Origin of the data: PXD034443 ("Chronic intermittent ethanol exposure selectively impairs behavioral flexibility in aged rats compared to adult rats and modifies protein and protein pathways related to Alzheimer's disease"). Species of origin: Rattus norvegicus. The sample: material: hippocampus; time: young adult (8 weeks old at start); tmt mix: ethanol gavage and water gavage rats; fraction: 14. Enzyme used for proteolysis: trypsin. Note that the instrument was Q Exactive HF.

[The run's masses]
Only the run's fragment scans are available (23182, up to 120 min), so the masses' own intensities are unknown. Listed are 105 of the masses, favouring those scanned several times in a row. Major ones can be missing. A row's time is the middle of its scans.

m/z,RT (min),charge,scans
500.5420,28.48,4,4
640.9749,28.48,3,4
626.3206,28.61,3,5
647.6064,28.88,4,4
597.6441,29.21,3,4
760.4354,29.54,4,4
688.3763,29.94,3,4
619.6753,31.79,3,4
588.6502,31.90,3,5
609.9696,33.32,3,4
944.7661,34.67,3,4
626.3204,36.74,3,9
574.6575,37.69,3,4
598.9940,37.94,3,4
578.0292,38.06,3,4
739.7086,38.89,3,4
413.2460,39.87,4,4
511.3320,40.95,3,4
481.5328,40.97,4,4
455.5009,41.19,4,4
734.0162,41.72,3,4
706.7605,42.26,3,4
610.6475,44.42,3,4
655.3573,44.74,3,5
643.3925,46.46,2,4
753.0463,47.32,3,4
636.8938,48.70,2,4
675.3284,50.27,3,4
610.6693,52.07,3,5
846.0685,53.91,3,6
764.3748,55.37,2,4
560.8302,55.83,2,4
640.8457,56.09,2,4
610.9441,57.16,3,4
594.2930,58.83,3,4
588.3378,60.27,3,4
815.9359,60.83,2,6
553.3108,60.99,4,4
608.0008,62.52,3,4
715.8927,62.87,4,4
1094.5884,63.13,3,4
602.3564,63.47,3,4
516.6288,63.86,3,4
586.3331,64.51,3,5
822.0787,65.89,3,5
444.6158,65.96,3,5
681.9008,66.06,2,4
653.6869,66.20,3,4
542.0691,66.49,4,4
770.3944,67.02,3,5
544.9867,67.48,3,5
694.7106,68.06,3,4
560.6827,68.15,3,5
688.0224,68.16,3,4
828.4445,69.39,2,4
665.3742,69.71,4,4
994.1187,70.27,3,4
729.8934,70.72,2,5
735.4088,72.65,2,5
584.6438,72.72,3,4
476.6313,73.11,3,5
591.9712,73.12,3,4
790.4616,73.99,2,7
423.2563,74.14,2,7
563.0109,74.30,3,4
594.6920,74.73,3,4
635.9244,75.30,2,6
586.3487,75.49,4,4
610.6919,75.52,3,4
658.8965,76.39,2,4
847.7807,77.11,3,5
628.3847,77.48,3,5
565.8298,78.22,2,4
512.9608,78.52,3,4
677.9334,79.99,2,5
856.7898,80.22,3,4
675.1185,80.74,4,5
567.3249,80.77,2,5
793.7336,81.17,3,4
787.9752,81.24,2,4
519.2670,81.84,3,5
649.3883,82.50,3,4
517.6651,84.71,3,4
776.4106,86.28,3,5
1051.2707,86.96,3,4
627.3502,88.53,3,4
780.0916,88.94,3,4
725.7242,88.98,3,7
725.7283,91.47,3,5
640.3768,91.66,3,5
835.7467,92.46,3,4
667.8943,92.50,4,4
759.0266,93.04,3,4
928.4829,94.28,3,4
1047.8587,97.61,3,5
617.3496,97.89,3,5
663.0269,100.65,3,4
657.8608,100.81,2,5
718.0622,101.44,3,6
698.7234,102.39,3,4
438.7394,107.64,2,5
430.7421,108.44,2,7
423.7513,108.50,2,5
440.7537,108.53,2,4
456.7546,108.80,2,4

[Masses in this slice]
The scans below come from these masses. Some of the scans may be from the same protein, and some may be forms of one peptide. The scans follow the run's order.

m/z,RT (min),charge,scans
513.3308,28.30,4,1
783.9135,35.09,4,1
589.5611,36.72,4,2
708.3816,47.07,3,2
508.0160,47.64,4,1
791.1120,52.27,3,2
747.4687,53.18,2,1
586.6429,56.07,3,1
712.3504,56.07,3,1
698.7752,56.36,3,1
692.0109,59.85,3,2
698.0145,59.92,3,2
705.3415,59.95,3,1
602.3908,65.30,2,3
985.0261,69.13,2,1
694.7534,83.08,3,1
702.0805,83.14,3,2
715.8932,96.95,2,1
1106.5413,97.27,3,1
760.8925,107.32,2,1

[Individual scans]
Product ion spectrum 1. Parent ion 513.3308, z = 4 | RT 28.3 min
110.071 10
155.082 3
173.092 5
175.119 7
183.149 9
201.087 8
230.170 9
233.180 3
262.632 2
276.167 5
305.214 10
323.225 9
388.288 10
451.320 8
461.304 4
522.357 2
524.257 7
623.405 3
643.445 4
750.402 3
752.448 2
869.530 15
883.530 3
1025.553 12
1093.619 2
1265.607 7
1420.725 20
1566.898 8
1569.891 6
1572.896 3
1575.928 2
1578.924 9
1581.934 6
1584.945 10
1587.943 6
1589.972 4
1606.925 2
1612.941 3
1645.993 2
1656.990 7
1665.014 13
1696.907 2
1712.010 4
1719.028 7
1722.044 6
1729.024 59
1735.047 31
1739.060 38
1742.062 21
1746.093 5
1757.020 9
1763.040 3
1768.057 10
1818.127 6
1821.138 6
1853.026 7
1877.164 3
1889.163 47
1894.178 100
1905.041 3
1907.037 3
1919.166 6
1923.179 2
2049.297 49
Peaks accounted for: y1 +K[TMTpro] 451.320, y2 +A 522.357, y3 +T 623.405, y4 +E 752.448, tag ion 305.214
Candidate sequences: {"[TMTpro]-K[TMTpro]K[TMTpro]EETAK[TMTpro]": 0.90}

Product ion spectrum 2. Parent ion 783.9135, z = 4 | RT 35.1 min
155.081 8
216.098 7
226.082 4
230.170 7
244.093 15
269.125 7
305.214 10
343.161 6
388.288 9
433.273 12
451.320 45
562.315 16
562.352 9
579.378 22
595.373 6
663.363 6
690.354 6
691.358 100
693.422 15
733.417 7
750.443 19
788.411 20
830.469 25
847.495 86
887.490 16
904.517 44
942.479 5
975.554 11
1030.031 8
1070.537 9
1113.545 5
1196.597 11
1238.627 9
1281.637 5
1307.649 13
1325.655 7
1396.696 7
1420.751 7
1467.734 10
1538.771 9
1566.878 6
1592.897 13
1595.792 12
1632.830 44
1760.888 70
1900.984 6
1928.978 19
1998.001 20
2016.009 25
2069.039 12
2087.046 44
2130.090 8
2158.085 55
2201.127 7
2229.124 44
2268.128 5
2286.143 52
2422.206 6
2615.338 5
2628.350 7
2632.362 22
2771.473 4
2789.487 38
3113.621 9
Peaks accounted for: y1 +K[TMTpro] 451.320, y2 +Q 579.378, y3 +N 693.422, y4 +G 750.443, y5 +P 847.495, y6 +G 904.517, y7 +A 975.554, b1 +[TMTpro]-Q 433.273, b2 +E 562.315, b3 +E 691.358, b4 +P 788.411, b10 1420.751, b12 +PD 1632.830, b13 +Q 1760.888, b15 +PA 1928.978, b16 +S 2016.009, b17 +A 2087.046, b18 +A 2158.085, b19 +A 2229.124, b20 +G 2286.143, y2-NH3 562.352, y4-NH3 733.417, y5-NH3 830.469, y6-NH3 887.490, b16-H2O 1998.001, b17-H2O 2069.039, b18-H2O++ 1070.537, b20-H2O 2268.128, b22-H2O 2422.206, a3 663.363, a15 1900.984, a18 2130.090, a19 2201.127, int. PG 155.081, int. DQ-CO 216.098, int. DQ 244.093, int. PGN 269.125, tag ion 305.214
Candidate sequences: {"[TMTpro]-QEEPPPGPQRPDQPASAAAGPGNQK[TMTpro]": 0.99}

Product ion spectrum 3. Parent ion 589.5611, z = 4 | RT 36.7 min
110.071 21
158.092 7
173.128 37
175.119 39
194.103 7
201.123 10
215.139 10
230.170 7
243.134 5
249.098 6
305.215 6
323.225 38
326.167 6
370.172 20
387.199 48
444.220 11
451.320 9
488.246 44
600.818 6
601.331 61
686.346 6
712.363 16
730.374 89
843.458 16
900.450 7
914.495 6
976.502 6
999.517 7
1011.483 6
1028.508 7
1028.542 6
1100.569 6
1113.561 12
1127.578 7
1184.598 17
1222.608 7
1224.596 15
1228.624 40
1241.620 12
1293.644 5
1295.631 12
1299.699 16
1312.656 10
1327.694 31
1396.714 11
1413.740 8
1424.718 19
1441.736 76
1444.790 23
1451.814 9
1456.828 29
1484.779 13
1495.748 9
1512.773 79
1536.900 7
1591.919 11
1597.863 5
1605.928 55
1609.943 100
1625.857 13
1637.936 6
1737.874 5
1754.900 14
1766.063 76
Peaks accounted for: y1 +R 175.119, y3 +PD 387.199, y3++ 194.103, y4 +T 488.246, y5 +I 601.331, y6 +E 730.374, y7 +L 843.458, y8 +A 914.495, y9 +N 1028.542, b7 1100.569, b8 +Q 1228.624, b9 +V 1327.694, b10 +N 1441.736, b11 +A 1512.773, b12 +L 1625.857, b13 +E 1754.900, y1-NH3 158.092, y3-NH3 370.172, y6-H2O 712.363, b10-NH3 1424.718, b11-NH3 1495.748, b13-NH3 1737.874, b15-NH3++ 976.502, a9 1299.699, a10 1413.740, a11 1484.779, a12 1597.863, int. IT 215.139, int. LE 243.134, H immonium 110.071, tag ion 305.215
Candidate sequences: {"[TMTpro]-TVQHQDSQVNALEITPDR": 0.99}

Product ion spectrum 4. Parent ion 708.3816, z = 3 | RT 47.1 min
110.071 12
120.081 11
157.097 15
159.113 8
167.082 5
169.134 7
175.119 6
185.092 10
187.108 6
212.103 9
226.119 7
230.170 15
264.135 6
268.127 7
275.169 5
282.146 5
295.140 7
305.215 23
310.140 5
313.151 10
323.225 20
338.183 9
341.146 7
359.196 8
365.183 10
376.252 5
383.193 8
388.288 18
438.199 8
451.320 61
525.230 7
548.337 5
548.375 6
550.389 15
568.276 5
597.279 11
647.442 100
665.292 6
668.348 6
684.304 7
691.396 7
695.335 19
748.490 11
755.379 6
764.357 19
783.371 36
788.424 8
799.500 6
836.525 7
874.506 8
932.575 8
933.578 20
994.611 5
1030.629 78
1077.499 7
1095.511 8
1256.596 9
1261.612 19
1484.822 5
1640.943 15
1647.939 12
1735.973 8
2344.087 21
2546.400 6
Peaks accounted for: y1 +K[TMTpro] 451.320, y2 +V 550.389, y3 +P 647.442, y4 +T 748.490, y6 +PS 932.575, b2 +SP 185.092, b3 +P 282.146, b5 +DQ 525.230, b2-H2O 167.082, b3-H2O 264.135, b7-H2O 665.292, b8-H2O 764.357, a2 157.097, int. PNT-H2O 295.140, int. PPD 310.140, int. PNT 313.151, int. PDQ 341.146, int. TPPS 383.193, int. PPDQ 438.199, tag ion 305.215
Candidate sequences: {"SPPDQSAVPNTPPSTPVK[TMTpro]": 0.90}

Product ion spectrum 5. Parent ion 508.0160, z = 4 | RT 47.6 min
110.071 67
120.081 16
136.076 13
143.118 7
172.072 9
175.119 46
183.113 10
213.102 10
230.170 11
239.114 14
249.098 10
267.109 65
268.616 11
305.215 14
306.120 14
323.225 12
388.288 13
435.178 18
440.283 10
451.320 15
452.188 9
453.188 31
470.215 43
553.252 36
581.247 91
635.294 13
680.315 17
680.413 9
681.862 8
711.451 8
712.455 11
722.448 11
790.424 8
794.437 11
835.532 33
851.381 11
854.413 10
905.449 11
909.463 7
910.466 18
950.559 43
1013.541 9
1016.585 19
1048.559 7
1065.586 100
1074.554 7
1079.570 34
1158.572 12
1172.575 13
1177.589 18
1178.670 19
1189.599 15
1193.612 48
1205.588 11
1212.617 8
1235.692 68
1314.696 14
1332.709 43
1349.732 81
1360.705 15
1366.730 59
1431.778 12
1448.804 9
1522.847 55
Peaks accounted for: y1 +R 175.119, y3 +K[TMTpro]D 722.448, y4 +I 835.532, y5 +D 950.559, y6 +D 1065.586, y7 +L 1178.670, y8 +G 1235.692, y9 +N 1349.732, y10 +V 1448.804, b2 +HE 267.109, b3 +W 453.188, b4 +Q 581.247, b5 +V 680.315, b7 +NG 851.381, y6-NH3 1048.559, y9-NH3 1332.709, y10-NH3 1431.778, b2-H2O 249.098, b3-H2O 435.178, a2 239.114, a4 553.252, int. NG 172.072, H immonium 110.071, tag ion 305.215
Candidate sequences: {"HEWQVNGLDDIK[TMTpro]DR": 0.99}

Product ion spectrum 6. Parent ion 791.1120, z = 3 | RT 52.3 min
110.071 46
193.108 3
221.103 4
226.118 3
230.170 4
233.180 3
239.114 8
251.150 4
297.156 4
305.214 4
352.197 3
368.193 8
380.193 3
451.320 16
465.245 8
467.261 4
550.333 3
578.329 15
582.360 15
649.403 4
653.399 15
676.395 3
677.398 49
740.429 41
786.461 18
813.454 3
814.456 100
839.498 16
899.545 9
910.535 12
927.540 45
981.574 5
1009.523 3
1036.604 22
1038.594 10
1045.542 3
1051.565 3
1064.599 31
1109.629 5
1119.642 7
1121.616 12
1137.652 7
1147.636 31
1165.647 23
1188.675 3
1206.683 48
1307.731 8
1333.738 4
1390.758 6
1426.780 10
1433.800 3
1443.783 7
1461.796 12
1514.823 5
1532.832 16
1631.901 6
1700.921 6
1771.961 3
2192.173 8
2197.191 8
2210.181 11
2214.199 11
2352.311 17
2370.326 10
Peaks accounted for: y1 +K[TMTpro] 451.320, y2 +M 582.360, y3 +A 653.399, y4 +S 740.429, y5 +V 839.498, y6 +A 910.535, y7 +A 981.574, y8 +G 1038.594, y9 +A 1109.629, y10 +P 1206.683, y11 +T 1307.731, b1 +[TMTpro]-C[Carbamidomethyl] 465.245, b2 +I 578.329, b3 +V 677.398, b4 +H 814.456, b5 +I 927.540, b6 +H 1064.599, b7 +T 1165.647, b9 +PA 1333.738, b10 +G 1390.758, b11 +A 1461.796, b12 +A 1532.832, b13 +V 1631.901, y10-H2O 1188.675, y12-H2O 1426.780, b7-H2O 1147.636, b11-H2O 1443.783, b12-H2O 1514.823, b14-H2O 1700.921, b15-H2O 1771.961, a2 550.333, a3 649.403, a4 786.461, a5 899.545, a6 1036.604, a7 1137.652, a11 1433.800, int. HT-H2O 221.103, int. PAG 226.118, int. HT 239.114, int. HI 251.150, int. PAGA 297.156, int. IHT 352.197, int. PAGAA 368.193, int. PAGAAV 467.261, H immonium 110.071, tag ion 305.214
Candidate sequences: {"[TMTpro]-C[Carbamidomethyl]IVHIHTPAGAAVSAMK[TMTpro]": 0.99}

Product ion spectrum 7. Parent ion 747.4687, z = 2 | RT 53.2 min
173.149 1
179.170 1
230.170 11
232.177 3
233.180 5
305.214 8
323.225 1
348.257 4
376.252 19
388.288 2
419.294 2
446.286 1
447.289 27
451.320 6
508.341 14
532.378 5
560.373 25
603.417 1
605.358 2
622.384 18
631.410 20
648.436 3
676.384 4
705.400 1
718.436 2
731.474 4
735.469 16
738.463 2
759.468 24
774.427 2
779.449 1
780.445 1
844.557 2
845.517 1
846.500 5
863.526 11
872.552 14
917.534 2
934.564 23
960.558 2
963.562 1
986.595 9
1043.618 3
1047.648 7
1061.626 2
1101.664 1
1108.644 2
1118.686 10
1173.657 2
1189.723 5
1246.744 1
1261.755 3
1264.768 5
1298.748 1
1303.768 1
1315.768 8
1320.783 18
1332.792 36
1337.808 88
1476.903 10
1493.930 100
Peaks accounted for: y1 +K[TMTpro] 451.320, y2 +G 508.341, y3 +N 622.384, y4 +L 735.469, y5 +Q 863.526, y6 +A 934.564, y7 +I 1047.648, y8 +A 1118.686, b1 +[TMTpro]-A 376.252, b2 +A 447.289, b3 +I 560.373, b4 +A 631.410, b5 +Q 759.468, b6 +L 872.552, b7 +N 986.595, b8 +G 1043.618, y3-NH3 605.358, y4-NH3 718.436, y5-NH3 846.500, y6-NH3 917.534, y8-NH3 1101.664, a1 348.257, a2 419.294, a3 532.378, a4 603.417, a5 731.474, a6 844.557, prec-H2O++ 738.463, prec 1493.930, tag ion 305.214
Candidate sequences: {"[TMTpro]-AAIAQLNGK[TMTpro]": 0.99}

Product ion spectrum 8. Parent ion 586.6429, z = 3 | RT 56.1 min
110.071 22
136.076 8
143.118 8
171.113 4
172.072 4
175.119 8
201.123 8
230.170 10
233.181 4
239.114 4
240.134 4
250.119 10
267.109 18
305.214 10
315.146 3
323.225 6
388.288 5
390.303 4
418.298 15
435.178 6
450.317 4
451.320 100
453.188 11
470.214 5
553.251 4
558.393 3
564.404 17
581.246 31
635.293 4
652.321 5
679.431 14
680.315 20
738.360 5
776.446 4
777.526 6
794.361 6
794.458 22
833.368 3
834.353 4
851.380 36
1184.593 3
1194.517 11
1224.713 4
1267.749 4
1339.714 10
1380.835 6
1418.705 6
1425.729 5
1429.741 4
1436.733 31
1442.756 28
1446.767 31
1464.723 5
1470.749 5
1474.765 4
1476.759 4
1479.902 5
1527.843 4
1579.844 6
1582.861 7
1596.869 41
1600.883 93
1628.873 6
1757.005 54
Relative to scan 5, this peptide measures about 271.13 Da lighter. Recurring here: that scan's b2, b3, b4, b5 and b7. Moved by the same mass: scan 5's y3 to 451.320 (y1 here), y4 to 564.404 (y2 here), y5 to 679.431 (y3 here), y6 to 794.458 (y4 here).
Peaks accounted for: y1 +K[TMTpro] 451.320, y2 +I 564.404, y3 +D 679.431, y4 +D 794.458, b2 +HE 267.109, b3 +W 453.188, b4 +Q 581.246, b5 +V 680.315, b6 +N 794.361, b7 +G 851.380, b10 +LDD 1194.517, y4-H2O 776.446, b3-H2O 435.178, b7-H2O 833.368, b7-NH3 834.353, a2 239.114, a4 553.251, a5 652.321, H immonium 110.071, tag ion 305.214
Candidate sequences: {"HEWQVNGLDDIK[TMTpro]": 0.99}

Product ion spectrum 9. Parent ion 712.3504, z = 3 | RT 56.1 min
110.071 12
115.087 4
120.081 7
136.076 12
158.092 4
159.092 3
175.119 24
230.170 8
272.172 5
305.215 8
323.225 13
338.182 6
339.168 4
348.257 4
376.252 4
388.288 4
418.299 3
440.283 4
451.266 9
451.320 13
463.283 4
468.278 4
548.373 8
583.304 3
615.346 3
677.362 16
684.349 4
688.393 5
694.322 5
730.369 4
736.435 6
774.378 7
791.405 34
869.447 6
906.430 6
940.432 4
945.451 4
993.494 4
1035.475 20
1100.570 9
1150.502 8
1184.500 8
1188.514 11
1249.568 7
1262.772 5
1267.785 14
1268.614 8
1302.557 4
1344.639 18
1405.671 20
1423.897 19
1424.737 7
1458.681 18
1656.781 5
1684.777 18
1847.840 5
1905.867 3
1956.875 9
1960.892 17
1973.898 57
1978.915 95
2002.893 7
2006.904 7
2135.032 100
Peaks accounted for: y1 +R 175.119, y3 +YL 451.266, y5 +PE 677.362, y6 +N 791.405, y7 +N[Deamidated] 906.430, y8 +E 1035.475, y9 +D 1150.502, y10 +V 1249.568, y11 +R 1405.671, b1 +[TMTpro]-Y 468.278, b2 +F 615.346, b3 +D 730.369, b6 +RVD 1100.570, b8 +EN[Deamidated] 1344.639, b9 +N 1458.681, b11 +PE 1684.777, b12 +Y 1847.840, y1-NH3 158.092, y6-NH3 774.378, b4-NH3 869.447, a1 440.283, a11 1656.781, prec 2135.032, F immonium 120.081, Y immonium 136.076, tag ion 305.215
Candidate sequences: {"[TMTpro]-YFDRVDEN[Deamidated]NPEYLR": 0.99}

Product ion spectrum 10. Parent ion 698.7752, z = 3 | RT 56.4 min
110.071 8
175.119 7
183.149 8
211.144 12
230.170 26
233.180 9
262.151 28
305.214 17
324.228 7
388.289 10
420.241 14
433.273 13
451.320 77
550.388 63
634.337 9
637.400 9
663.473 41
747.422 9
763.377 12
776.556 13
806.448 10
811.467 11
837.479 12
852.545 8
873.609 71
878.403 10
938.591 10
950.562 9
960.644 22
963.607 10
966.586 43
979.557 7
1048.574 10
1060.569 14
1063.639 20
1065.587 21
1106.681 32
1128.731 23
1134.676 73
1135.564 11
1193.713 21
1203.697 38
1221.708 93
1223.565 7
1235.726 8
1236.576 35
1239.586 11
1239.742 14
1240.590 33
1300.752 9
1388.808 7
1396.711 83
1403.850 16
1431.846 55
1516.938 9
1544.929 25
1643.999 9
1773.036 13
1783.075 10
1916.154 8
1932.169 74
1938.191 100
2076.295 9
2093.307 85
Peaks accounted for: y1 +K[TMTpro] 451.320, y2 +V 550.388, y3 +I 663.473, y4 +L 776.556, y5 +P 873.609, y6 +S 960.644, y8 +PA 1128.731, b1 +[TMTpro]-D 420.241, b2 +K[TMTpro] 852.545, b3 +N 966.586, b4 +P 1063.639, b5 +A 1134.676, b6 +S 1221.708, b8 +PL 1431.846, b9 +I 1544.929, b10 +V 1643.999, b6-H2O 1203.697, b7-H2O 1300.752, a3 938.591, a5 1106.681, a6 1193.713, a8 1403.850, a9 1516.938, int. PL-CO 183.149, int. PL 211.144, int. PLI 324.228, tag ion 305.214
Candidate sequences: {"[TMTpro]-DK[TMTpro]NPASPLIVK[TMTpro]": 0.99}

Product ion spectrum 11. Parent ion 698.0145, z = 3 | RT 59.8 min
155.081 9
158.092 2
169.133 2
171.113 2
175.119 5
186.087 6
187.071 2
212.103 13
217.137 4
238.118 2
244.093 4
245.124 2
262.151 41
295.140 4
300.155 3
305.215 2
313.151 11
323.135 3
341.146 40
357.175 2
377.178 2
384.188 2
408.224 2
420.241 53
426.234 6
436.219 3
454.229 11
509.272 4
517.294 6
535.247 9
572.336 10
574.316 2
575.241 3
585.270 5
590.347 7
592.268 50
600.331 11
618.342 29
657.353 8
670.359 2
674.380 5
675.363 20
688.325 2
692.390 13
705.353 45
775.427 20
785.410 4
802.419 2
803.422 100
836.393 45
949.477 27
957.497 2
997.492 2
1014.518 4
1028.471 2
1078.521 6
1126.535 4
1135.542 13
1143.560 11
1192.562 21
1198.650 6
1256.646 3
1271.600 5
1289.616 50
Peaks accounted for: y1 +R 175.119, y2 +S 262.151, y3 +D 377.178, y5 +GT 535.247, y6 +G 592.268, y7 +L 705.353, y8 +M 836.393, y9 +L 949.477, y10 +E 1078.521, y11 +G 1135.542, y12 +G 1192.562, y13 +P 1289.616, b1 +[TMTpro]-D 420.241, b2 +P 517.294, b3 +T 618.342, b4 +G 675.363, b5 +Q 803.422, b7 +PG 957.497, b8 +G 1014.518, b9 +E 1143.560, b10 +L 1256.646, y1-NH3 158.092, y2-NH3 245.124, y6-NH3 575.241, y7-NH3 688.325, y13-H2O 1271.600, b3-H2O 600.331, b4-H2O 657.353, b5-H2O 785.410, b8-NH3 997.492, b9-NH3 1126.535, a3 590.347, a5 775.427, int. PG 155.081, int. LG 171.113, int. GQ 186.087, int. GE 187.071, int. PGG 212.103, int. GGE 244.093, int. GEL 300.155, int. PGGE 341.146, int. GGEL 357.175, int. PTGQ 384.188, int. PGGEL 454.229, int. PGGELM 585.270, tag ion 305.215
Candidate sequences: {"[TMTpro]-DPTGQPGGELMLGGTDSR": 0.99}

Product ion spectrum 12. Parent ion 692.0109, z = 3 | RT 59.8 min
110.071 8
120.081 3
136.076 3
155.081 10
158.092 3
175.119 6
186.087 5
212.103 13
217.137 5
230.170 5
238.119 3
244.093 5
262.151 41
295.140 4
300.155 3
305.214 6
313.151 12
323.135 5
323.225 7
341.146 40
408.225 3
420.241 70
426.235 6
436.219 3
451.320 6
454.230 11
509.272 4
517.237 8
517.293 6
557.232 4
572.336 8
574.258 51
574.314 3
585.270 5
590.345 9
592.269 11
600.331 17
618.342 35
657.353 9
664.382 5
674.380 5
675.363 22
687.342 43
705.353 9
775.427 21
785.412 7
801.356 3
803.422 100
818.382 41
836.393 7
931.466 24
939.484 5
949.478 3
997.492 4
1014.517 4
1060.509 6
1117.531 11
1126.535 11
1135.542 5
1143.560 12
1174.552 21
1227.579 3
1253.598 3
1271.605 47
Peaks accounted for: no ion series assigned
Candidate sequences: unidentified

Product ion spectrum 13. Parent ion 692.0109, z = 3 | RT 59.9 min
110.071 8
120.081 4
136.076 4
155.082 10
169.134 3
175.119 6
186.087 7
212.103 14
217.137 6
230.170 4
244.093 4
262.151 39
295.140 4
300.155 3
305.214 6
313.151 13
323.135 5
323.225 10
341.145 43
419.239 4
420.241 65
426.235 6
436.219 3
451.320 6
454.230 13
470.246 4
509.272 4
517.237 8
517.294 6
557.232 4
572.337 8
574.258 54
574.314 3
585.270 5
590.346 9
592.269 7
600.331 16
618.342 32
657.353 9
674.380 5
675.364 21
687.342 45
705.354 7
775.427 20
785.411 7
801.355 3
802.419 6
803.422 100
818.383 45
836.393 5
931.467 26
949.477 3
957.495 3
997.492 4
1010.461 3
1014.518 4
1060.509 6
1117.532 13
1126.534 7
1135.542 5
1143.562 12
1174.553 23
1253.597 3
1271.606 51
Peaks accounted for: no ion series assigned
Candidate sequences: no confident match

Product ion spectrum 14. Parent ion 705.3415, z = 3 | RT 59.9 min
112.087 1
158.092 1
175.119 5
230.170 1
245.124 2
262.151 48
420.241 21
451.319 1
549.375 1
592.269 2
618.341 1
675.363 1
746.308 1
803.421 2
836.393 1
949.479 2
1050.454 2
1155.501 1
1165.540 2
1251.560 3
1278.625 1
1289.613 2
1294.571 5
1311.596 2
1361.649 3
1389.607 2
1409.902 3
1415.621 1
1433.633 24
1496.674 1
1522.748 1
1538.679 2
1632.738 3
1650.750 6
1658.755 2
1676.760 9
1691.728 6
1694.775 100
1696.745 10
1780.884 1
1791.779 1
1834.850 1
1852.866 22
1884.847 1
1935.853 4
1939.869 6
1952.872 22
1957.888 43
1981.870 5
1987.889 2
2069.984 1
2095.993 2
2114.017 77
Against scan 11, the neutral mass is about 21.98 Da heavier. The peaks in common include scan 11's b3, b4, b5, y1, y2, y6, y8 and y9. Moved by the same mass: that scan's b9 to 1165.540, b10 to 1278.625, y13 to 1311.596.
Peaks accounted for: y1 +R 175.119, y2 +S 262.151, y6 592.269, y8 +ML 836.393, y9 +L 949.479, y13 1311.596, y15 +GQ 1496.674, y17 +PT 1694.775, b1 +[TMTpro]-D 420.241, b3 +PT 618.341, b4 +G 675.363, b5 +Q 803.421, b9 1165.540, b10 +L 1278.625, b12 +ML 1522.748, b16 1852.866, y1-NH3 158.092, y2-NH3 245.124, y13-NH3 1294.571, y17-H2O 1676.760, b16-H2O 1834.850, prec 2114.017, R-NH3 immonium 112.087
Candidate sequences: {"[TMTpro]-DPTGQPGGELMLGGTDSR plus a sodium ion in place of a proton (+21.982 Da), site not determined": 0.90}

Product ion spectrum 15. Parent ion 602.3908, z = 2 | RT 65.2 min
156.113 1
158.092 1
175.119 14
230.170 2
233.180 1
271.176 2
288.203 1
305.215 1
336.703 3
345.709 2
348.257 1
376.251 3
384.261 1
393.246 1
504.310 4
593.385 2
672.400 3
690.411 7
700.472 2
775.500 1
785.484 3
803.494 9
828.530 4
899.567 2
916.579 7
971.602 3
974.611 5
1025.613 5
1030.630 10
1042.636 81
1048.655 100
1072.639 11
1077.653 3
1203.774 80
Peaks accounted for: y1 +R 175.119, y2 +I 288.203, y6 700.472, y7 +Q 828.530, b1 +[TMTpro]-A 376.251, b2 +Q 504.310, b4 +VS 690.411, b5 +L 803.494, b6 +L 916.579, y1-NH3 158.092, y2-NH3 271.176, y3-NH3 384.261, b4-H2O 672.400, b5-H2O 785.484, a1 348.257, a5 775.500, prec-H2O++ 593.385, prec 1203.774, tag ion 305.215
Candidate sequences: {"[TMTpro]-AQVSLLIR": 0.99}

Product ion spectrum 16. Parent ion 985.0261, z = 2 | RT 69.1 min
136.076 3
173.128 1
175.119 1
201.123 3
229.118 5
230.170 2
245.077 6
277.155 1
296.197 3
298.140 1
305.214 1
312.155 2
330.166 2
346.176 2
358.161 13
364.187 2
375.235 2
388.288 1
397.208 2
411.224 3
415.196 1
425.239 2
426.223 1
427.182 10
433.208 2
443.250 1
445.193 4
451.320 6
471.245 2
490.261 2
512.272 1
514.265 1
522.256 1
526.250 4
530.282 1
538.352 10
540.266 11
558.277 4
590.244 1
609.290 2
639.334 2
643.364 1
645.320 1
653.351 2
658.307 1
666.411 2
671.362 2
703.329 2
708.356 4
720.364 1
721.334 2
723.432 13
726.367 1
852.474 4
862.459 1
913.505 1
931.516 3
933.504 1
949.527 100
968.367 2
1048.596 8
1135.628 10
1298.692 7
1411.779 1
Peaks accounted for: y1 +K[TMTpro] 451.320, y2 +S 538.352, y3 +Q 666.411, y4 +G 723.432, y5 +E 852.474, y6 +P 949.527, y7 +V 1048.596, y8 +S 1135.628, y9 +Y 1298.692, y10 +L 1411.779, b2 +ID 229.118, b3 +E 358.161, b4 +L 471.245, b5 +S 558.277, b6 +L 671.362, y6-H2O 931.516, y13-NH3++ 862.459, b5-H2O 540.266, b6-H2O 653.351, a2 201.123, a3 330.166, a4 443.250, a5 530.282, a6 643.364, int. DE 245.077, int. LY 277.155, int. SLY-H2O 346.176, int. SLY 364.187, int. DELS 445.193, Y immonium 136.076, tag ion 305.214
Candidate sequences: {"IDELSLYSVPEGQSK[TMTpro]": 0.99}

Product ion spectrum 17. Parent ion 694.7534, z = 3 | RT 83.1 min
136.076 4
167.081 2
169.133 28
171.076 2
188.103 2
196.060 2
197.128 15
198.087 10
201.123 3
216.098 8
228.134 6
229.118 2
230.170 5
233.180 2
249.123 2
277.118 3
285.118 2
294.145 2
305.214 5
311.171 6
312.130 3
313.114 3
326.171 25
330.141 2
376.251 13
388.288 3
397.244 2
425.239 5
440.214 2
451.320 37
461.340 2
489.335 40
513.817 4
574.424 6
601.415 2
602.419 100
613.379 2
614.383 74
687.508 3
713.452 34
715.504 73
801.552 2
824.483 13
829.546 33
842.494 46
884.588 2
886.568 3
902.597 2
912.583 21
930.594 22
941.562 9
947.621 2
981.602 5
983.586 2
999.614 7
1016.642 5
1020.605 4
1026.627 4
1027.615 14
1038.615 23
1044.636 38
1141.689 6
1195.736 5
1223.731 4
Peaks accounted for: y1 +K[TMTpro] 451.320, y2 +Y 614.383, y3 +V 713.452, y4 +E 842.494, y5 +V 941.562, y6 +P 1038.615, b1 +[TMTpro]-A 376.251, b2 +L 489.335, b3 +I 602.419, b4 +I 715.504, b5 +N 829.546, b6 +T 930.594, b7 +N 1044.636, b8 +P 1141.689, y4-H2O 824.483, y6-H2O 1020.605, b6-H2O 912.583, b7-H2O 1026.627, b7-NH3 1027.615, b9-NH3 1223.731, a2 461.340, a3 574.424, a4 687.508, a5 801.552, a6 902.597, a7 1016.642, int. PV-CO 169.133, int. NT-CO 188.103, int. PV 197.128, int. NT-H2O 198.087, int. VE-CO 201.123, int. NT 216.098, int. IN 228.134, int. VE 229.118, int. NPV 311.171, int. NTN-H2O 312.130, int. PVE 326.171, int. NTN 330.141, int. PVEV 425.239, int. NPVE 440.214, Y immonium 136.076, tag ion 305.214
Candidate sequences: {"[TMTpro]-ALIINTNPVEVYK[TMTpro]": 0.99}

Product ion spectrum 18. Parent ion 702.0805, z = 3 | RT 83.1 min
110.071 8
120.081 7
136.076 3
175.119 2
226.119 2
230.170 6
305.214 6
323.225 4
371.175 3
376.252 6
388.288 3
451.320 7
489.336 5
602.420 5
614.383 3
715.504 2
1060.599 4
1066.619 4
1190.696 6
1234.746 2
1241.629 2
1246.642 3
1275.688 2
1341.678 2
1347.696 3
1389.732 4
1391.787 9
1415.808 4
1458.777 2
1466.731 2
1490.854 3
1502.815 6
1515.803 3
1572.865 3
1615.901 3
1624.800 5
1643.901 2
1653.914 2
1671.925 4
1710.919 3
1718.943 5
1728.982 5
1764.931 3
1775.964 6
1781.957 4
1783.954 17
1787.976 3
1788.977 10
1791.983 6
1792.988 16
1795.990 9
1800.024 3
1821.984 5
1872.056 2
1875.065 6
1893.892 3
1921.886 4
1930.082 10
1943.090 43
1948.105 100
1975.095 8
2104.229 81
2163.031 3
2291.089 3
Peaks accounted for: y1 +K[TMTpro] 451.320, y2 +Y 614.383, y6 1060.599, y8 +TN 1275.688, y9 +N 1389.732, y10 +I 1502.815, y11 +I 1615.901, y12 +L 1728.982, b1 +[TMTpro]-A 376.252, b2 +L 489.336, b3 +I 602.420, b4 +I 715.504, b10 1391.787, b11 +V 1490.854, b12 +Y 1653.914, prec 2104.229, Y immonium 136.076, tag ion 305.214
Candidate sequences: {"[TMTpro]-ALIINTNPVEVYK[TMTpro] and a sodium ion in place of a proton (+21.982 Da), position not fixed by the fragments": 0.40}

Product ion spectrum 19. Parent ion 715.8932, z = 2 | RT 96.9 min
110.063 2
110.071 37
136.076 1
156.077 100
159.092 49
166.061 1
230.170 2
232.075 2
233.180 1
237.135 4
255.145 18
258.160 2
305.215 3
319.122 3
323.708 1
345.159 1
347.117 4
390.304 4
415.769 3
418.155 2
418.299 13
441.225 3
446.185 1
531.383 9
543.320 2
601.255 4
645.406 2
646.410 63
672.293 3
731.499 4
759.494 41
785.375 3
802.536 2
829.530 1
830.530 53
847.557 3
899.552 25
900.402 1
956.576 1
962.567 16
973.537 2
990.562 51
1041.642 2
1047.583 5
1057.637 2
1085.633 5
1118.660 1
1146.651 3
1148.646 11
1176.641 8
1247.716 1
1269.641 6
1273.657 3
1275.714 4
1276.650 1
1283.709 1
Peaks accounted for: y1 +H 156.077, y2 +V 255.145, y3 +W 441.225, y4 +C[Carbamidomethyl] 601.255, y5 +A 672.293, y6 +I 785.375, y7 +D 900.402, b1 +[TMTpro]-L 418.299, b2 +L 531.383, b3 +D 646.410, b4 +I 759.494, b5 +A 830.530, b6 +C[Carbamidomethyl] 990.562, b7 +W 1176.641, b8 +V 1275.714, y2-H2O 237.135, a1 390.304, a4 731.499, a5 802.536, a6 962.567, a7 1148.646, a8 1247.716, int. AC[Carbamidomethyl] 232.075, int. C[Carbamidomethyl]W-CO 319.122, int. IAC[Carbamidomethyl] 345.159, int. C[Carbamidomethyl]W 347.117, int. AC[Carbamidomethyl]W 418.155, int. C[Carbamidomethyl]WV 446.185, H immonium 110.071, W immonium 159.092, tag ion 305.215
Candidate sequences: {"[TMTpro]-LLDIAC[Carbamidomethyl]WVH": 0.99}

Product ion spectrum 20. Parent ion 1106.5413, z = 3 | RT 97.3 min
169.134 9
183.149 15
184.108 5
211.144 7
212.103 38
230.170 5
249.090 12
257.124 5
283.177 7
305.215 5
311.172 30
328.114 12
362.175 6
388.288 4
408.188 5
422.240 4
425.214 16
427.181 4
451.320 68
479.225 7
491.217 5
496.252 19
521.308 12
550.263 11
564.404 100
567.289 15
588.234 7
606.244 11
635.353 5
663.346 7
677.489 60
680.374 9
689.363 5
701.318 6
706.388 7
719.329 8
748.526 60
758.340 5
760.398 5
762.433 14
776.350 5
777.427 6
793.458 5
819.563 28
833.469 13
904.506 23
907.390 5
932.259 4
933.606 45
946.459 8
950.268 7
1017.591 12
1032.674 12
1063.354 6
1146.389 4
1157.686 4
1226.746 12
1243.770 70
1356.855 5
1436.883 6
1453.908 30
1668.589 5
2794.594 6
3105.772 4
Peaks accounted for: y1 +K[TMTpro] 451.320, y2 +L 564.404, y3 +I 677.489, y4 +A 748.526, y5 +A 819.563, y6 +N 933.606, y7 +V 1032.674, y9 +PN 1243.770, y10 +L 1356.855, y11 +P 1453.908, b2 +TM[Oxidation] 249.090, b3 +L 362.175, b4 +E 491.217, b5 +D 606.244, b6 +L 719.329, b7 +G 776.350, b8 +M 907.390, b15 1668.589, y9-NH3 1226.746, y11-NH3 1436.883, b5-H2O 588.234, b6-H2O 701.318, b7-H2O 758.340, int. PL-CO 183.149, int. PN-CO 184.108, int. PL 211.144, int. PN 212.103, int. NAA 257.124, int. PNV 311.172, int. DDP 328.114, int. PLPN 422.240, int. PNVN 425.214, int. DDPV 427.181, int. PNVNA 496.252, int. PLPNV 521.308, int. PNVNAA 567.289, int. PLPNVN 635.353, tag ion 305.215
Candidate sequences: {"TM[Oxidation]LEDLGMDDEGDDDPVPLPNVNAAILK[TMTpro]": 0.99}

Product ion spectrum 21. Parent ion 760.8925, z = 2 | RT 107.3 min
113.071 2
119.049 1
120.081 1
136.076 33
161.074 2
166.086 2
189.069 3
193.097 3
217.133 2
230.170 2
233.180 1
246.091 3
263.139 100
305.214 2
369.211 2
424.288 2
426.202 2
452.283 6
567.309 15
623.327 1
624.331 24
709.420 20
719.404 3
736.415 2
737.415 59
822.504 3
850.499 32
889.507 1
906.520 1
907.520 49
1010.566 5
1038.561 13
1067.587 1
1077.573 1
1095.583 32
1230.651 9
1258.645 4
Peaks accounted for: y1 +F 166.086, y2 +P 263.139, y3 +Y 426.202, b1 +[TMTpro]-F 452.283, b2 +D 567.309, b3 +G 624.331, b4 +I 737.415, b5 +L 850.499, b6 +G 907.520, b7 +M 1038.561, b8 +G 1095.583, b9 +Y 1258.645, b4-H2O 719.404, b6-H2O 889.507, b8-H2O 1077.573, a1 424.288, a4 709.420, a5 822.504, a7 1010.566, a8 1067.587, a9 1230.651, int. GM-CO 161.074, int. GM 189.069, int. GMG 246.091, F immonium 120.081, Y immonium 136.076, tag ion 305.214
Candidate sequences: {"[TMTpro]-FDGILGMGYPF": 0.99}

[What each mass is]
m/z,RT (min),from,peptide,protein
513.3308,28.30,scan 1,[TMTpro]-K[TMTpro]K[TMTpro]EETAK[TMTpro],Iqgap2
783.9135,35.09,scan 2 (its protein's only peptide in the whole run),[TMTpro]-QEEPPPGPQRPDQPASAAAGPGNQK[TMTpro],Trir (rests on one peptide)
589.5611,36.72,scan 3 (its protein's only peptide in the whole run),[TMTpro]-TVQHQDSQVNALEITPDR,Mlst8 (rests on one peptide)
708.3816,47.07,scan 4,SPPDQSAVPNTPPSTPVK[TMTpro],Add1
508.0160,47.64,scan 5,HEWQVNGLDDIK[TMTpro]DR,Cfl2
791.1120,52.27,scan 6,[TMTpro]-C[Carbamidomethyl]IVHIHTPAGAAVSAMK[TMTpro],Add1
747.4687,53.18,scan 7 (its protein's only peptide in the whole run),[TMTpro]-AAIAQLNGK[TMTpro],Rbm14 (rests on one peptide)
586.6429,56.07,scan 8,HEWQVNGLDDIK[TMTpro],Cfl2
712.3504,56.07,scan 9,[TMTpro]-YFDRVDEN[Deamidated]NPEYLR,Add1
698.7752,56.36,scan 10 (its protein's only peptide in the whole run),[TMTpro]-DK[TMTpro]NPASPLIVK[TMTpro],Gprin3 (rests on one peptide)
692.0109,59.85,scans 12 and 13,unknown,-
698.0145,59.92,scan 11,[TMTpro]-DPTGQPGGELMLGGTDSR,Ctsd
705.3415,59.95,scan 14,"[TMTpro]-DPTGQPGGELMLGGTDSR and a sodium ion in place of a proton (+21.982 Da), position not fixed by the fragments",Ctsd
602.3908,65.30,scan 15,[TMTpro]-AQVSLLIR,Phb2
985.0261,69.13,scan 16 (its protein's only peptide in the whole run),IDELSLYSVPEGQSK[TMTpro],Apoo (rests on one peptide)
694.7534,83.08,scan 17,[TMTpro]-ALIINTNPVEVYK[TMTpro],Iqgap2
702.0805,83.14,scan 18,"[TMTpro]-ALIINTNPVEVYK[TMTpro] plus a sodium ion in place of a proton (+21.982 Da), site not determined (only a guess)","Iqgap2, if the peptide is right"
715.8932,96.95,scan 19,[TMTpro]-LLDIAC[Carbamidomethyl]WVH,Ctsd
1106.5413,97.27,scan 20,TM[Oxidation]LEDLGMDDEGDDDPVPLPNVNAAILK[TMTpro],Skp1
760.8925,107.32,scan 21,[TMTpro]-FDGILGMGYPF,Ctsd

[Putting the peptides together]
- Scans 1 and 17: 2 peptides of IQ motif containing GTPase activating protein 2 (Iqgap2, A0A8I6AM38). These scans cover residues 265-271 and 997-1009 of its 1575 residues. Scan 18 may belong here too.
- Scans 4, 6 and 9: 3 peptides of Alpha-adducin (Add1, Q63028). These scans cover residues 24-37, 236-252 and 600-617 of its 735 residues.
- Scans 5 and 8: 2 peptides of Cofilin 2, muscle (Predicted), isoform CRA_b (Cfl2, A6HBL2). These scans cover residues 133-146 of its 166 residues.
- Scans 11, 14, 19 and 21: 3 peptides of Cathepsin D (Ctsd, P24268). These scans cover residues 112-120, 190-200 and 231-248 of its 407 residues.